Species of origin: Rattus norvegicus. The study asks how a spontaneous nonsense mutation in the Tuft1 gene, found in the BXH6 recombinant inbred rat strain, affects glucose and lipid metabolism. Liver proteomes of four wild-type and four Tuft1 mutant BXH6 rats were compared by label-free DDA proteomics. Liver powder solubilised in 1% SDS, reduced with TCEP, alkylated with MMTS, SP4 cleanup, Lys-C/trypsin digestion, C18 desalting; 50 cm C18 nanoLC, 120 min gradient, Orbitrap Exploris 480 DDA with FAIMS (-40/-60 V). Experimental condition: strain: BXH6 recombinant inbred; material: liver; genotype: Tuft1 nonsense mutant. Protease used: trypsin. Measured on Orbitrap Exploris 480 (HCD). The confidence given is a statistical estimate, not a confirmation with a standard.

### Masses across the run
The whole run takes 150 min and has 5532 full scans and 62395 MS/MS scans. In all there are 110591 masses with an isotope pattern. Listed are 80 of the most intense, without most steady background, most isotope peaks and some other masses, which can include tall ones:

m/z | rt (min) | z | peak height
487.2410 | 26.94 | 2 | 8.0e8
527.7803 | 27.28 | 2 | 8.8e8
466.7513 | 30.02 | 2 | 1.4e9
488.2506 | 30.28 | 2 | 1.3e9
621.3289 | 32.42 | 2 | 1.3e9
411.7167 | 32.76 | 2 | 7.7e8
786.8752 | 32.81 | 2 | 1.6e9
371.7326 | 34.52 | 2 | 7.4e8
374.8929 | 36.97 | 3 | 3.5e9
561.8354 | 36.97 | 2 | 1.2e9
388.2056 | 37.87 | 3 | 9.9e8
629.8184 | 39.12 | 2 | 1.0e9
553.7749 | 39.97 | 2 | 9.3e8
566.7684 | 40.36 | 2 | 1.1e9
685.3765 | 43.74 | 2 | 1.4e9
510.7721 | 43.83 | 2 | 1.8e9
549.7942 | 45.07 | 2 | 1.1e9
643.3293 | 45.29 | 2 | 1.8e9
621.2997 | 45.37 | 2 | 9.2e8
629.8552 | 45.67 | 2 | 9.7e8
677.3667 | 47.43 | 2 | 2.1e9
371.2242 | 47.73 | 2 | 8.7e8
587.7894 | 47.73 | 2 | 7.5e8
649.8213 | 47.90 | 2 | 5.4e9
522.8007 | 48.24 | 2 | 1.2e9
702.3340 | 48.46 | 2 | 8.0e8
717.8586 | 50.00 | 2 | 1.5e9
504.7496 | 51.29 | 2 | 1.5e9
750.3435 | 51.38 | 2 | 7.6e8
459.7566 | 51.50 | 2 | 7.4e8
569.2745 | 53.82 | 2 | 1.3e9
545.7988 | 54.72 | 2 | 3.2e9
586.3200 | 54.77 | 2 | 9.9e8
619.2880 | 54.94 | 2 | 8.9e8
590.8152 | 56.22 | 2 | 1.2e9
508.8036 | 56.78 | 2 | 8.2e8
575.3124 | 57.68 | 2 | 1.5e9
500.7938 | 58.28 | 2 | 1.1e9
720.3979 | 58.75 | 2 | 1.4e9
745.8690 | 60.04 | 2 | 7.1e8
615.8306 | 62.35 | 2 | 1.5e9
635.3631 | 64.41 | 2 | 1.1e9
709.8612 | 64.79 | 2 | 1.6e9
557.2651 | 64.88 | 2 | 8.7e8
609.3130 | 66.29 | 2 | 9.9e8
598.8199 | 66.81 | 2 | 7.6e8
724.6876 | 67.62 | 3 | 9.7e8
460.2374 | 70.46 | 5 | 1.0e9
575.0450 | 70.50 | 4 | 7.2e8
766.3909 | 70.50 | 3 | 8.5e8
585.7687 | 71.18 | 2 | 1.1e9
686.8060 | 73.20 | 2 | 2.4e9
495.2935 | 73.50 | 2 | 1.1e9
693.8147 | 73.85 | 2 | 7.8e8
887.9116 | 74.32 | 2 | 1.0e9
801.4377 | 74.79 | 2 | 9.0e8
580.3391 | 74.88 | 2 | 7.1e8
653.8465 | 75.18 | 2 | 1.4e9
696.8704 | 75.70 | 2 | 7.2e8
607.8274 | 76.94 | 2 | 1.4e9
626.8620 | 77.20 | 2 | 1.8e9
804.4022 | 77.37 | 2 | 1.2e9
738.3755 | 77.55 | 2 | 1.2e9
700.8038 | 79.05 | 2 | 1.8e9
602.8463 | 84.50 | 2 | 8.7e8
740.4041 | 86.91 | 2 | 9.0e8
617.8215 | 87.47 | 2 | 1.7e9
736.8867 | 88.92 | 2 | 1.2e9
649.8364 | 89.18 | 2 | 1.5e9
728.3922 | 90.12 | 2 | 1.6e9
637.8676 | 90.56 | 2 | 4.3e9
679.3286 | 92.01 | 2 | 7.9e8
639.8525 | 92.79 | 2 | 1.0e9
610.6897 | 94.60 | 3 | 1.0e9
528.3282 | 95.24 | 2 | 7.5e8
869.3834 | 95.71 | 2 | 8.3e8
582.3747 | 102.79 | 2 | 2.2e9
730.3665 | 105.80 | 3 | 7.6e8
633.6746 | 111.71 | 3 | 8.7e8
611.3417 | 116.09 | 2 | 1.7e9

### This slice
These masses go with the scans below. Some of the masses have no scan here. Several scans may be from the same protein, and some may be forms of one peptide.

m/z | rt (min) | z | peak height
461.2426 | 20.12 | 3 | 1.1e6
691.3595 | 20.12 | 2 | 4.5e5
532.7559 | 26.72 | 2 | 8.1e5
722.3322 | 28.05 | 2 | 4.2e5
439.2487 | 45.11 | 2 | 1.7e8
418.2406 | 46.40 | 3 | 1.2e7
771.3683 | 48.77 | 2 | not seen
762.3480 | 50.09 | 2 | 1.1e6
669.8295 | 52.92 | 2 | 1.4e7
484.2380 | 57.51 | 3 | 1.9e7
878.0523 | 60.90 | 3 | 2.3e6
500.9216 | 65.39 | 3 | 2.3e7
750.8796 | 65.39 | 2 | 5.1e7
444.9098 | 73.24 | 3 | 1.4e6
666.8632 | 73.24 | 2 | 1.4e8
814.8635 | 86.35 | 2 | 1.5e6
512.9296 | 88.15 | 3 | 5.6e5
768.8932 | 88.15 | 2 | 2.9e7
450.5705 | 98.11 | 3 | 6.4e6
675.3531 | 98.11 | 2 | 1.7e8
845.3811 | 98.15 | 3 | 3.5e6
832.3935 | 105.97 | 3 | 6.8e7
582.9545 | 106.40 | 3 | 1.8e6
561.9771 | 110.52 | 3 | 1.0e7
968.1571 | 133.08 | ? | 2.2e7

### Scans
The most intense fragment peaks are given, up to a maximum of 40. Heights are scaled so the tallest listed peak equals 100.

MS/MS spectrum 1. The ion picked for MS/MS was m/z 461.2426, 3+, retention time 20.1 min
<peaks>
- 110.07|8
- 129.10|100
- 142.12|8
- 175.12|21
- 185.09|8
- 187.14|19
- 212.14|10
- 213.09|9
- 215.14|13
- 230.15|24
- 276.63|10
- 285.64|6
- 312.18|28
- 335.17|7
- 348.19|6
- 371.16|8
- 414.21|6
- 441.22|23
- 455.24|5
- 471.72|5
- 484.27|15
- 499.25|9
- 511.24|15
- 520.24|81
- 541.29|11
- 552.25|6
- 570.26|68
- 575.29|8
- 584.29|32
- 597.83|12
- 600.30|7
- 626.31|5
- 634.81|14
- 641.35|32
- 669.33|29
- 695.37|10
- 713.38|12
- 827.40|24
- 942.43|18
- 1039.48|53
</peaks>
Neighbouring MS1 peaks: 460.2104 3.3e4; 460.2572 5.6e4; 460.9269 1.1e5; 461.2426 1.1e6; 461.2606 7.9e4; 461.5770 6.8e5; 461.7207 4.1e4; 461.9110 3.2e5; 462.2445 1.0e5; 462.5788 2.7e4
Explained peaks:
110.07  immonium H
175.12  y_1+
185.09  int PD-CO
187.14  a_2+
212.14  int TK-H2O
213.09  int PD
215.14  b_2+
230.15  int TK
276.63  y_4-H2O++
285.64  y_4++
312.18  y_2+
335.17  y_5++
348.19  b_7-H2O++
371.16  int PDGT
414.21  y_7++
441.22  y_3+
455.24  parent-H2O+++
471.72  y_8++
511.24  y_9-H2O++
520.24  y_9++
552.25  y_4-H2O+
570.26  y_4+
575.29  y_10-H2O++
584.29  y_10++
626.31  y_11-NH3++
634.81  y_11++
669.33  y_5+
695.37  b_7-H2O+
713.38  b_7+
827.40  y_7+
942.43  y_8+
1039.48  y_9+
Suggested sequence: ITKPDGTVEEHR
Est. probability: 99%

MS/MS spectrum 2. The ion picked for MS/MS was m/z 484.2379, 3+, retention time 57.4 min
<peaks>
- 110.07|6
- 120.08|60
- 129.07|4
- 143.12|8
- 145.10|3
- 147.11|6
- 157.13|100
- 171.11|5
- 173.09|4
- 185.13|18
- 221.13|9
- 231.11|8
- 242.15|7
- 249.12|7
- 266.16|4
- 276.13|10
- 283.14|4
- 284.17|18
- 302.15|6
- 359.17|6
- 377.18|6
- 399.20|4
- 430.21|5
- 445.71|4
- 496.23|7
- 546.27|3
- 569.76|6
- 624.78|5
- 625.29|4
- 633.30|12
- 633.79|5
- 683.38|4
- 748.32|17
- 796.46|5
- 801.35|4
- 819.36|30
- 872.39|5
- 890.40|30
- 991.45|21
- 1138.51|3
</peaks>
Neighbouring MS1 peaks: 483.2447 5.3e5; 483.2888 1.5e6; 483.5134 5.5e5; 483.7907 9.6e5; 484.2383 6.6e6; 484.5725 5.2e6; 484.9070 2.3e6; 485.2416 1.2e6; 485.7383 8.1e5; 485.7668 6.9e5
Explained peaks:
110.07  immonium H
120.08  immonium F
129.07  int GA
143.12  int IG-CO
145.10  int TA-CO
147.11  y_1+
157.13  a_2+
171.11  int IG
173.09  int TA
185.13  b_2+
221.13  int FT-CO
231.11  int FT-H2O
242.15  b_3+
249.12  int FT
266.16  y_2-H2O+
276.13  int GAF
284.17  y_2+
377.18  int GAFT
399.20  y_3+
445.71  y_8++
496.23  y_9++
546.27  y_4+
569.76  y_10++
624.78  y_12-H2O++
633.30  y_5+
633.79  y_12++
748.32  y_6+
801.35  y_7-H2O+
819.36  y_7+
872.39  y_8-H2O+
890.40  y_8+
991.45  y_9+
1138.51  y_10+
Suggested sequence: AIGAFTAADSFDHK
Est. probability: 99%

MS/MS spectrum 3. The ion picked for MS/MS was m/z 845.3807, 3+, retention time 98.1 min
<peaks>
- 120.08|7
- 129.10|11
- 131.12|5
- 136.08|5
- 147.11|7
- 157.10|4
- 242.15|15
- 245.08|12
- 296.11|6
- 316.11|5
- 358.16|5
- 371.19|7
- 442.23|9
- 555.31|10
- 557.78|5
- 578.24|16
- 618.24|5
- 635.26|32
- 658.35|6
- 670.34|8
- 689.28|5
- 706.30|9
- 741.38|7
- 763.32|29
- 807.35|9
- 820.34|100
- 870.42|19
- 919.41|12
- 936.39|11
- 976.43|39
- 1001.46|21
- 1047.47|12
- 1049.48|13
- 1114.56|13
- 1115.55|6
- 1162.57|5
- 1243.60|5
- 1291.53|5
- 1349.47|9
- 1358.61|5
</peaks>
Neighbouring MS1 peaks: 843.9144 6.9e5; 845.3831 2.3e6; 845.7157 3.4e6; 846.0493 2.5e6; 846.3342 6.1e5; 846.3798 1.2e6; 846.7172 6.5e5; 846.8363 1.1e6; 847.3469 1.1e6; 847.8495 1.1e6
Explained peaks:
129.10  y_1-H2O+
147.11  y_1+
157.10  int GV
242.15  b_2+
245.08  int ED
296.11  y_2+
316.11  int DAE
358.16  int LED
371.19  b_3+
442.23  b_4+
555.31  b_5+
578.24  y_6+
618.24  y_7-NH3+
635.26  y_7+
670.34  b_6+
706.30  y_8+
741.38  b_7+
763.32  y_9+
820.34  y_10+
870.42  b_8+
919.41  y_11+
976.43  y_12+
1001.46  b_9+
1047.47  y_13+
1243.60  b_11+
1291.53  y_15+
1358.61  b_12+
Suggested sequence: LQEALDAEMLEDEAGVGGAGPGGAC(mmts)K
Est. probability: 99%

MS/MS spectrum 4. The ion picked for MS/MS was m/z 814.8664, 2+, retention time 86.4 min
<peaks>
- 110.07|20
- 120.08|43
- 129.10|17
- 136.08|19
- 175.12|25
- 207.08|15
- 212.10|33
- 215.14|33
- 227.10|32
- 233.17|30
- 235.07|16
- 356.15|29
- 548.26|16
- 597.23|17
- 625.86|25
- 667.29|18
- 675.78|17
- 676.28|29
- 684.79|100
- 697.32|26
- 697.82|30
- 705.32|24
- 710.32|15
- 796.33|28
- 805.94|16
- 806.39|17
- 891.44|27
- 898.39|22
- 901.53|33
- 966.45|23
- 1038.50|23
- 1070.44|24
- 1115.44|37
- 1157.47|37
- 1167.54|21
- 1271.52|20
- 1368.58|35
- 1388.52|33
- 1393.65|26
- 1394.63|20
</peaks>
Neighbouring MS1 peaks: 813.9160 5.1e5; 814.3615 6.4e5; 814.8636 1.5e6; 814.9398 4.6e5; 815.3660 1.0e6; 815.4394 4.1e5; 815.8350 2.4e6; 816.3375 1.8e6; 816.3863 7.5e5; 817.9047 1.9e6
Explained peaks:
120.08  immonium F
175.12  y_1+
233.17  a_2+
597.23  y_5+
675.78  y_13-H2O++
676.28  y_13-NH3++
684.79  y_13++
710.32  y_6+
898.39  y_8+
1070.44  y_10+
1157.47  y_11+
1271.52  y_12+
1368.58  y_13+
Suggested sequence: FLPNSGDSTLAMC(mmts)AR
Est. probability: 99%
Probably mixed in: ELGSEC(mmts)GIEFDEEK/2 at m/z 815.83, with y_5+ 667.29, y_6+ 796.33, y_8+ 966.45, y_9+ 1115.44

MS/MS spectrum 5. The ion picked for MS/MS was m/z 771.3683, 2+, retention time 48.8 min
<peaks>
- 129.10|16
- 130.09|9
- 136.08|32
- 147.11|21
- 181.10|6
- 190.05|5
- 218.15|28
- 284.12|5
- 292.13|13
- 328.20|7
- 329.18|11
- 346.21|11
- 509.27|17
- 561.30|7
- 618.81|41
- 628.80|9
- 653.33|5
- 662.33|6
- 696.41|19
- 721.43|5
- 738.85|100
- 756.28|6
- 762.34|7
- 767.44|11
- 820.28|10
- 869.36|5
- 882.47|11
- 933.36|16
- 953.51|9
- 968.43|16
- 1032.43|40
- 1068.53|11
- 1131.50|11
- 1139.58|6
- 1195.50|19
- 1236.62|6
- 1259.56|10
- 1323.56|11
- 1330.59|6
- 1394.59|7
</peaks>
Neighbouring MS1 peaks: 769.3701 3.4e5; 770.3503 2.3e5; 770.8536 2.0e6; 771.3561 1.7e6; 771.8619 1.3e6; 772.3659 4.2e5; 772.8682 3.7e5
Explained peaks:
129.10  y_1-H2O+
130.09  y_1-NH3+
147.11  y_1+
284.12  int PAD
618.81  y_14++
653.33  y_15-H2O++
662.33  y_15++
696.41  y_8+
767.44  y_9+
882.47  y_10+
953.51  y_11+
1068.53  y_12+
1139.58  y_13+
1236.62  y_14+
Suggested sequence: MSSPADADAPGAGLGPK
Est. probability: 99%

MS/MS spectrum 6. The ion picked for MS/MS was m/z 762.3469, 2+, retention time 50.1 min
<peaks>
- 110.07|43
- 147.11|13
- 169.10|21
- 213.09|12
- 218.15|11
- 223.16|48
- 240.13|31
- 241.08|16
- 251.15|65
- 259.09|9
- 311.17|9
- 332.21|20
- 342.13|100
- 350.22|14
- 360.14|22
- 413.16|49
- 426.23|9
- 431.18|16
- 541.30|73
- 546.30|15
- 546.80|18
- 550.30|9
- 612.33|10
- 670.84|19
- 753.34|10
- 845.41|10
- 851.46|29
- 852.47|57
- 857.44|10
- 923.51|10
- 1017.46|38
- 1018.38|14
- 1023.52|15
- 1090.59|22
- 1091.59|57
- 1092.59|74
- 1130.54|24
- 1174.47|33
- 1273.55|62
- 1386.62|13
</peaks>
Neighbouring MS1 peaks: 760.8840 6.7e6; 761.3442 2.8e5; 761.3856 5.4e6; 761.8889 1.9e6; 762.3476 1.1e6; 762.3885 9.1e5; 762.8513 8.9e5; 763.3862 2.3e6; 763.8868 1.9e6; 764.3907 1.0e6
Explained peaks:
110.07  immonium H
147.11  y_1+
218.15  y_2+
223.16  a_2+
251.15  b_2+
332.21  b_3-H2O+
342.13  int TEE-H2O
350.22  b_3+
360.14  int TEE
753.34  parent-H2O++
1018.38  y_8+
1174.47  y_10+
1273.55  y_11+
1386.62  y_12+
Suggested sequence: HLVGVC(mmts)YTEEEAK
Est. probability: 99%

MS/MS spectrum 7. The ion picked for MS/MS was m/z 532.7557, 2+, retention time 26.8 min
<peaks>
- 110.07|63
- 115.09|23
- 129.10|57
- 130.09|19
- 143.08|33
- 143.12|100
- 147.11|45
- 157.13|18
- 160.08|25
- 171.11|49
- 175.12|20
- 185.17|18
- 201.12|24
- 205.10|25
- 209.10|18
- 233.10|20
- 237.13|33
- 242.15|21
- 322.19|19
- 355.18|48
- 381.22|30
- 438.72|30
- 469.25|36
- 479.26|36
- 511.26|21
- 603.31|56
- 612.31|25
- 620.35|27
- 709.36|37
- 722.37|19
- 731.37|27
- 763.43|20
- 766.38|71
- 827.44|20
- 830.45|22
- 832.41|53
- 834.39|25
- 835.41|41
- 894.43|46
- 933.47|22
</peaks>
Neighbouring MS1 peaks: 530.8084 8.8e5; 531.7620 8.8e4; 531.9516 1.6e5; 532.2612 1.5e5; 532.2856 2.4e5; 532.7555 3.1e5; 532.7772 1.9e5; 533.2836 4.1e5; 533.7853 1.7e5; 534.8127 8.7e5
Explained peaks:
175.12  y_1+
205.10  a_2+
233.10  b_2+
603.31  y_5+
731.37  y_6+
832.41  y_7+
933.47  y_8+
Suggested sequence: MTTQGEELR
Est. probability: 99%

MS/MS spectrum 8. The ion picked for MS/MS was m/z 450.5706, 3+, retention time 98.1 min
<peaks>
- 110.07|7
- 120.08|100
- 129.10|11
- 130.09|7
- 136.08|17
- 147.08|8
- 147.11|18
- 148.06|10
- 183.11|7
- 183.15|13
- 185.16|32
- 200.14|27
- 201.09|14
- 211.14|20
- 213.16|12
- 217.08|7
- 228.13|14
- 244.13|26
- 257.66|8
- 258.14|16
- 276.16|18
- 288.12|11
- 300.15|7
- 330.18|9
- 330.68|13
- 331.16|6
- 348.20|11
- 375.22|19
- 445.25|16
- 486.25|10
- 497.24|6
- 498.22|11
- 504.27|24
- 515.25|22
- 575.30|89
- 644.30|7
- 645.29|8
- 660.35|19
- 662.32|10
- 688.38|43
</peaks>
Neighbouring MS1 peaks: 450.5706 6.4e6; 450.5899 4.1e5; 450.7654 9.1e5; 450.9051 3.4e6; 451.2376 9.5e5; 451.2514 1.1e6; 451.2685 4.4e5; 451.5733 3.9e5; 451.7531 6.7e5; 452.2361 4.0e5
Explained peaks:
120.08  immonium F
129.10  y_1-H2O+
130.09  y_1-NH3+
147.11  y_1+
200.14  a_2+
201.09  int AE
217.08  int TD
228.13  b_2+
258.14  y_2-H2O+
276.16  y_2+
288.12  int TDA
300.15  int AEV
375.22  y_3+
486.25  y_4-H2O+
497.24  b_5-H2O+
498.22  b_5-NH3+
504.27  y_4+
515.25  b_5+
575.30  y_5+
644.30  b_6-H2O+
645.29  b_6-NH3+
662.32  b_6+
688.38  y_6+
Suggested sequence: NLTDAFLAEVEK
Est. probability: 99%

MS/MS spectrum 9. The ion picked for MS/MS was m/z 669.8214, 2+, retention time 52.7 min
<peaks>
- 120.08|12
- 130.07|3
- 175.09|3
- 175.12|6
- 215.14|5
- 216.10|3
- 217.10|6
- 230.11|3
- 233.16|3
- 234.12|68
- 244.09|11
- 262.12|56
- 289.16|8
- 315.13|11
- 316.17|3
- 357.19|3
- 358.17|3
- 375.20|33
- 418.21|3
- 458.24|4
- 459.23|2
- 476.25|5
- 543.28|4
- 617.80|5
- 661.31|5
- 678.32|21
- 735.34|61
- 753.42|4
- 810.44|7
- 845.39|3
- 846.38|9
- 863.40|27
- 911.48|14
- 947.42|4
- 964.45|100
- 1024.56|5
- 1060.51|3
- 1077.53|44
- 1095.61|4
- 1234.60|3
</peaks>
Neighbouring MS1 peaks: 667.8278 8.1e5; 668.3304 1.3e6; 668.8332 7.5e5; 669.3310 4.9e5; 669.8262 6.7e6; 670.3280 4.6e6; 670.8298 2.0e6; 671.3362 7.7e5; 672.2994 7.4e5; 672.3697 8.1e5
Explained peaks:
120.08  immonium F
175.12  y_1+
215.14  int IT
216.10  int EN-CO
230.11  int TQ
234.12  a_2+
244.09  int EN
262.12  b_2+
289.16  y_2+
357.19  b_3-H2O+
358.17  b_3-NH3+
375.20  b_3+
418.21  y_3+
458.24  b_4-H2O+
476.25  b_4+
661.31  parent-NH3++
678.32  y_5+
735.34  y_6+
845.39  y_7-H2O+
846.38  y_7-NH3+
863.40  y_7+
947.42  y_8-NH3+
964.45  y_8+
1060.51  y_9-NH3+
1077.53  y_9+
Suggested sequence: NFITQGPYENR
Est. probability: 90%

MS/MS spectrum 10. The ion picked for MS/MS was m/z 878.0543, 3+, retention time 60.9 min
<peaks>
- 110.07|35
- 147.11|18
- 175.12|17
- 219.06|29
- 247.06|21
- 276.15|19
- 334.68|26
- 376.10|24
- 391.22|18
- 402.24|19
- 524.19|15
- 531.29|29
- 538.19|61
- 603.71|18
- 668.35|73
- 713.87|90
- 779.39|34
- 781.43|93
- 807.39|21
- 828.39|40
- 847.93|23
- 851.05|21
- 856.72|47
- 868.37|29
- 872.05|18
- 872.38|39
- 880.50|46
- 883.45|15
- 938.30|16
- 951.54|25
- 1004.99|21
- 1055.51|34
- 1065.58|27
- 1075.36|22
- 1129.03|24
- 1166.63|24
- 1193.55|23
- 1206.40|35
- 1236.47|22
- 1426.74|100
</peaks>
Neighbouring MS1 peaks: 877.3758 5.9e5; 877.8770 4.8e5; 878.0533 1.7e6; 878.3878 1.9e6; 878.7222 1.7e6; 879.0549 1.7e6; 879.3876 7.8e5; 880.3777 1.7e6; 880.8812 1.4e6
Explained peaks:
110.07  immonium H
175.12  y_1+
219.06  a_2+
247.06  b_2+
334.68  y_5++
376.10  b_3+
391.22  y_6++
402.24  y_3+
531.29  y_4+
538.19  b_9++
603.71  b_10++
668.35  y_5+
713.87  y_12++
779.39  y_13++
781.43  y_6+
847.93  y_14++
856.72  parent-CH4SO+++
872.05  parent-H2O+++
872.38  parent-NH3+++
880.50  y_7+
883.45  y_15++
938.30  b_8+
951.54  y_8+
1004.99  y_17++
1055.51  y_18++
1065.58  y_9+
1075.36  b_9+
1129.03  y_19++
1166.63  y_10+
1193.55  y_20++
1206.40  b_10+
1426.74  y_12+
Suggested sequence: C(mmts)PEM(ox)TDQAHMPYTNAVIHEVQR
Est. probability: 98%

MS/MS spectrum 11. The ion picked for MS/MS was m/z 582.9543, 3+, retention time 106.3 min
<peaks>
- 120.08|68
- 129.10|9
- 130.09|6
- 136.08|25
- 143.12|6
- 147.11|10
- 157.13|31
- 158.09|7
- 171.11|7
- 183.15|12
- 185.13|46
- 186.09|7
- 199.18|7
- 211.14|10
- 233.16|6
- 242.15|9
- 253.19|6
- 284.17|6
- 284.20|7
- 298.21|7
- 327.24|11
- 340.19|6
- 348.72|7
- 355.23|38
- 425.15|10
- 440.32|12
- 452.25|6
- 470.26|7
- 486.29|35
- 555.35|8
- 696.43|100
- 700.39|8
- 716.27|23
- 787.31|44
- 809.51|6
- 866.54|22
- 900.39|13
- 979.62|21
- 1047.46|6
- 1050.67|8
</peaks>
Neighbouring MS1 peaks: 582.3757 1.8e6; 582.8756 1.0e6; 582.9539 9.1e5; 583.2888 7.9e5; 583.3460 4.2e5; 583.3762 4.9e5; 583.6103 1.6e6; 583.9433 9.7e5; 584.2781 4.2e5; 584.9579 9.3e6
Explained peaks:
120.08  immonium F
129.10  y_1-H2O+
130.09  y_1-NH3+
136.08  immonium Y
147.11  y_1+
157.13  a_2+
185.13  b_2+
298.21  b_3+
425.15  y_3+
700.39  b_7+
716.27  y_5+
787.31  y_6+
900.39  y_7+
1047.46  y_8+
Suggested sequence: LALTTAEFLAYQC(mmts)EK
Est. probability: 99%
Probably mixed in: IALGIPLPEIK/2 at m/z 582.38, with b_4+ 355.23, y_4+ 486.29, y_6+ 696.43, y_7+ 809.51, y_8+ 866.54, y_9+ 979.62

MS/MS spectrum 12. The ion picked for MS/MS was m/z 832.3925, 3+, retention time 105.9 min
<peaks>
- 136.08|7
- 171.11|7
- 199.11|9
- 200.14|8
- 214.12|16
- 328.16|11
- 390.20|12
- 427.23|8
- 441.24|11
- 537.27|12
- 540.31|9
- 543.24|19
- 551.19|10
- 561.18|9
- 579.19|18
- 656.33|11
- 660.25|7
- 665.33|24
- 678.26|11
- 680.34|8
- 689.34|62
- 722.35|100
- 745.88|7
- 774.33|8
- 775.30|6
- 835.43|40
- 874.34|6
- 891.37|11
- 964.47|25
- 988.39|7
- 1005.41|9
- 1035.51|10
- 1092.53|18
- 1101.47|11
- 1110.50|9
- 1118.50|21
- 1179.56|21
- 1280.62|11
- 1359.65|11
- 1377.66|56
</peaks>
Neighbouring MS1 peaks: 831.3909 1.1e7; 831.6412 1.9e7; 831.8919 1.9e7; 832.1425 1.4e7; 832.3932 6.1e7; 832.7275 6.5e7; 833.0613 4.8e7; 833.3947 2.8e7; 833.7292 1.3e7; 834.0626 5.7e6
Explained peaks:
171.11  int GI
199.11  int PT
214.12  int VN
328.16  int NVN
390.20  y_4+
427.23  int VNVN
441.24  int NVNI
537.27  y_5+
543.24  int PTSGAE
551.19  a_6+
561.18  b_6-H2O+
579.19  b_6+
660.25  b_7-H2O+
665.33  y_7+
678.26  b_7+
680.34  y_15-H2O++
689.34  y_15++
722.35  y_8+
745.88  y_16++
835.43  y_9+
874.34  b_9-NH3+
891.37  b_9+
964.47  y_10+
988.39  b_10-NH3+
1005.41  b_10+
1035.51  y_11+
1092.53  y_12+
1101.47  b_11-NH3+
1118.50  b_11+
1179.56  y_13+
1280.62  y_14+
1359.65  y_15-H2O+
1377.66  y_15+
Suggested sequence: GSDC(mmts)GIVNVNIPTSGAEIGGAFGGEK
Est. probability: 99%

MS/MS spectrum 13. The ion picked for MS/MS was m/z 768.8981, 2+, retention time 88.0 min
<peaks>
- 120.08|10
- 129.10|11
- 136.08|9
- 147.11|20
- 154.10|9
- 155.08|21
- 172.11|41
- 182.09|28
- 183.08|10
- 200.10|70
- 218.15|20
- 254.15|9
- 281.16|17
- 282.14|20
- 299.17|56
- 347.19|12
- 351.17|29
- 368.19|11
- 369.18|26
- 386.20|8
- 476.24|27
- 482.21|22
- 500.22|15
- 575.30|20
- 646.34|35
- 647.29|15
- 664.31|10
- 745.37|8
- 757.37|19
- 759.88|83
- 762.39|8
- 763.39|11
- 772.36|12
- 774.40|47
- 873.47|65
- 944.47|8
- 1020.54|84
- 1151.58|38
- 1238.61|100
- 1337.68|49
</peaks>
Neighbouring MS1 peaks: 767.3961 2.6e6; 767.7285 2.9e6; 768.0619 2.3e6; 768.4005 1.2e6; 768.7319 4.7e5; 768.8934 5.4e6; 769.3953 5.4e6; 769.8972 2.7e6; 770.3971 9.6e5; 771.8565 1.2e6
Explained peaks:
120.08  immonium F
129.10  y_1-H2O+
147.11  y_1+
172.11  a_2+
182.09  b_2-H2O+
183.08  b_2-NH3+
200.10  b_2+
218.15  y_2+
281.16  b_3-H2O+
282.14  b_3-NH3+
299.17  b_3+
347.19  y_3+
368.19  b_4-H2O+
369.18  b_4-NH3+
386.20  b_4+
476.24  y_4+
500.22  b_5-NH3+
575.30  y_5+
646.34  y_6+
647.29  b_6-NH3+
664.31  b_6+
745.37  b_7-H2O+
757.37  y_7-NH3+
759.88  parent-H2O++
763.39  b_7+
774.40  y_7+
873.47  y_8+
944.47  b_9-H2O+
1020.54  y_9+
1151.58  y_10+
1238.61  y_11+
1337.68  y_12+
Suggested sequence: QAVSMFVQAVEEAK
Est. probability: 90%

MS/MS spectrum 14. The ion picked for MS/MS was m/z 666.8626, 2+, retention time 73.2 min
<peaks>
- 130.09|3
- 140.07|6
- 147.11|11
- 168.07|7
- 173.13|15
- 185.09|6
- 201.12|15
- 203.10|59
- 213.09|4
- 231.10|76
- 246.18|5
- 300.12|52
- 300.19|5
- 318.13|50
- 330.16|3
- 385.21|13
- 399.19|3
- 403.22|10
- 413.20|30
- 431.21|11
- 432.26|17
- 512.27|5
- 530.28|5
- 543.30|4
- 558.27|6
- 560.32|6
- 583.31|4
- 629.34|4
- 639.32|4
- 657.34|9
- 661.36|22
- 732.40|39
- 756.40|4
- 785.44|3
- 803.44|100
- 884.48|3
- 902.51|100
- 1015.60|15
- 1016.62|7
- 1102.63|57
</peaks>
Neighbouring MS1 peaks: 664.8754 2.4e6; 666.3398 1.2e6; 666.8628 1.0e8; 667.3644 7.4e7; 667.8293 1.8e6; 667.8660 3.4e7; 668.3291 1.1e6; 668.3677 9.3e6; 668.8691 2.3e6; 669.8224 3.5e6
Explained peaks:
130.09  y_1-NH3+
147.11  y_1+
173.13  int SI-CO
201.12  int SI
203.10  a_2+
213.09  b_2-H2O+
231.10  b_2+
246.18  y_2+
300.12  b_3-H2O+
300.19  int SIV
318.13  b_3+
330.16  int ESI
403.22  a_4+
413.20  b_4-H2O+
431.21  b_4+
432.26  y_3+
512.27  b_5-H2O+
530.28  b_5+
543.30  y_4-NH3+
560.32  y_4+
583.31  b_6-H2O+
661.36  y_5+
732.40  y_6+
803.44  y_7+
902.51  y_8+
1015.60  y_9+
1102.63  y_10+
Suggested sequence: TESIVAATQWVK
Est. probability: 99%

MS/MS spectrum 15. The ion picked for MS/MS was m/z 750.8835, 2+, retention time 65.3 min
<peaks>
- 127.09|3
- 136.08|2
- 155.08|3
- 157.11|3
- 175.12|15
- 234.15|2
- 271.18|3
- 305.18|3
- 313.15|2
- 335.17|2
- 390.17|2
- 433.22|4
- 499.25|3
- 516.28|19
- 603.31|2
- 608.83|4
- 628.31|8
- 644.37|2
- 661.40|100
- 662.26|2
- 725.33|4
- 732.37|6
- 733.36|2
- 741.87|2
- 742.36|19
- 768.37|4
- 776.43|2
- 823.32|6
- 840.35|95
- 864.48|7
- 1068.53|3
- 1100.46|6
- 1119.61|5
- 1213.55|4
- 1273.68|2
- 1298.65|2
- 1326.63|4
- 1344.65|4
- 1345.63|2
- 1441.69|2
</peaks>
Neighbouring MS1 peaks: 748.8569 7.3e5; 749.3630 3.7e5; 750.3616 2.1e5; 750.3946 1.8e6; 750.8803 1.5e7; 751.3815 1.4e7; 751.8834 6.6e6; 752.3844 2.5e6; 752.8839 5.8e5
Explained peaks:
136.08  immonium Y
157.11  y_1-H2O+
175.12  y_1+
271.18  y_2-NH3+
433.22  b_3+
644.37  y_5-NH3+
661.40  y_5+
725.33  b_5+
741.87  parent-H2O++
742.36  parent-NH3++
776.43  y_6+
823.32  b_6-NH3+
840.35  b_6+
1068.53  y_8+
1100.46  b_8+
1213.55  b_9+
1298.65  a_10+
1326.63  b_10+
1344.65  y_10+
Suggested sequence: RFEYEDPYLIR
Est. probability: 99%

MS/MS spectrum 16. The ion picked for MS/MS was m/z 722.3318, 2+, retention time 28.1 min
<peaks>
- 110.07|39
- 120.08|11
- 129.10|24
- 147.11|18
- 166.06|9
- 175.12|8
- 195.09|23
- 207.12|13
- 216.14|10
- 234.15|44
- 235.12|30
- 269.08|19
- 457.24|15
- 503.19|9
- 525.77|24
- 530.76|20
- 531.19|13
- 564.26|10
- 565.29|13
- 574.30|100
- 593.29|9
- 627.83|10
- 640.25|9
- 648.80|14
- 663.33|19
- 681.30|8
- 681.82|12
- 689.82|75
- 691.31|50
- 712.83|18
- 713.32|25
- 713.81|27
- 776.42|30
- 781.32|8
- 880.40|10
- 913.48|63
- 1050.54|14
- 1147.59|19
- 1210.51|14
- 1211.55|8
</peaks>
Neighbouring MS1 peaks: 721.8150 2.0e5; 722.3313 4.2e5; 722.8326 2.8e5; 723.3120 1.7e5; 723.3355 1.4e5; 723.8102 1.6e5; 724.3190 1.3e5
Explained peaks:
110.07  immonium H
120.08  immonium F
129.10  y_1-H2O+
147.11  y_1+
207.12  int PH-CO
216.14  y_2-H2O+
234.15  y_2+
235.12  int PH
269.08  a_2+
457.24  y_8++
503.19  a_4+
525.77  y_9++
531.19  b_4+
564.26  y_5+
565.29  y_10-H2O++
574.30  y_10++
648.80  y_11++
663.33  y_6+
713.32  parent-H2O++
713.81  parent-NH3++
776.42  y_7+
781.32  b_6+
880.40  b_7+
913.48  y_8+
1050.54  y_9+
1147.59  y_10+
1210.51  b_10+
Suggested sequence: FC(mmts)PHHLVNSESK
Est. probability: 99%

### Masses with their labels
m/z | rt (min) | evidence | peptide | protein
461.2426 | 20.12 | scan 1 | ITKPDGTVEEHR | Hax1
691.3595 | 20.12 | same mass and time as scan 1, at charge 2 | ITKPDGTVEEHR | Hax1
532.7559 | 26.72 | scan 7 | MTTQGEELR | Golga4
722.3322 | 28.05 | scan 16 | FC(mmts)PHHLVNSESK | Dcaf8
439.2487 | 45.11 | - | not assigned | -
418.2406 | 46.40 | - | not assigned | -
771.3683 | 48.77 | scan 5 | MSSPADADAPGAGLGPK | Vav2
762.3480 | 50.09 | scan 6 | HLVGVC(mmts)YTEEEAK | Cyc1
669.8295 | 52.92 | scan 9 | NFITQGPYENR | Atp6v1b2
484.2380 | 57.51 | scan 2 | AIGAFTAADSFDHK | Pvalb
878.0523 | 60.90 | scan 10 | C(mmts)PEM(ox)TDQAHMPYTNAVIHEVQR | Cyp2d1 (or a close relative)
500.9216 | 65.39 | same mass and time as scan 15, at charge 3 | RFEYEDPYLIR | Cyp2d1 (or a close relative)
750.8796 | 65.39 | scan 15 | RFEYEDPYLIR | Cyp2d1 (or a close relative)
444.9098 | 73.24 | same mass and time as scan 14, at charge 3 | TESIVAATQWVK | Rdh7 (or a close relative)
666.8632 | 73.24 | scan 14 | TESIVAATQWVK | Rdh7 (or a close relative)
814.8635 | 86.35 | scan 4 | FLPNSGDSTLAMC(mmts)AR | Dcaf8
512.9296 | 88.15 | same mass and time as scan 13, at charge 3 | QAVSMFVQAVEEAK | Aldh7a1
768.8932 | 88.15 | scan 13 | QAVSMFVQAVEEAK | Aldh7a1
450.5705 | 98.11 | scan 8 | NLTDAFLAEVEK | Cyp2d1 (or a close relative)
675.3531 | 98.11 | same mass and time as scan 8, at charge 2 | NLTDAFLAEVEK | Cyp2d1 (or a close relative)
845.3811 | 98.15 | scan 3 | LQEALDAEMLEDEAGVGGAGPGGAC(mmts)K | Hnrnpul2
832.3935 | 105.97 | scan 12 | GSDC(mmts)GIVNVNIPTSGAEIGGAFGGEK | Aldh7a1
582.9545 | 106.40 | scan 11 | LALTTAEFLAYQC(mmts)EK | Atp6v1b2
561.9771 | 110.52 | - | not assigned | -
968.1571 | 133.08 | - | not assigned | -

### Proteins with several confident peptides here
- Scans 4 and 16: 2 peptides of DDB1- and CUL4-associated factor 8 (Dcaf8, Q5U2M6). These scans cover residues 238-252 and 370-381 of its 591 residues.
- Scans 8, 10 and 15: 3 peptides of Cytochrome P450 2D1 (Cyp2d1, P10633). These scans cover residues 197-207, 273-284 and 347-368 of its 504 residues. Each could also come from a close relative.
- Scans 9 and 11: 2 peptides of V-type proton ATPase subunit B, brain isoform (Atp6v1b2, P62815). These scans cover residues 277-291 and 461-471 of its 511 residues.
- Scans 12 and 13: 2 peptides of Alpha-aminoadipic semialdehyde dehydrogenase (Aldh7a1, Q64057). These scans cover residues 376-389 and 475-500 of its 539 residues.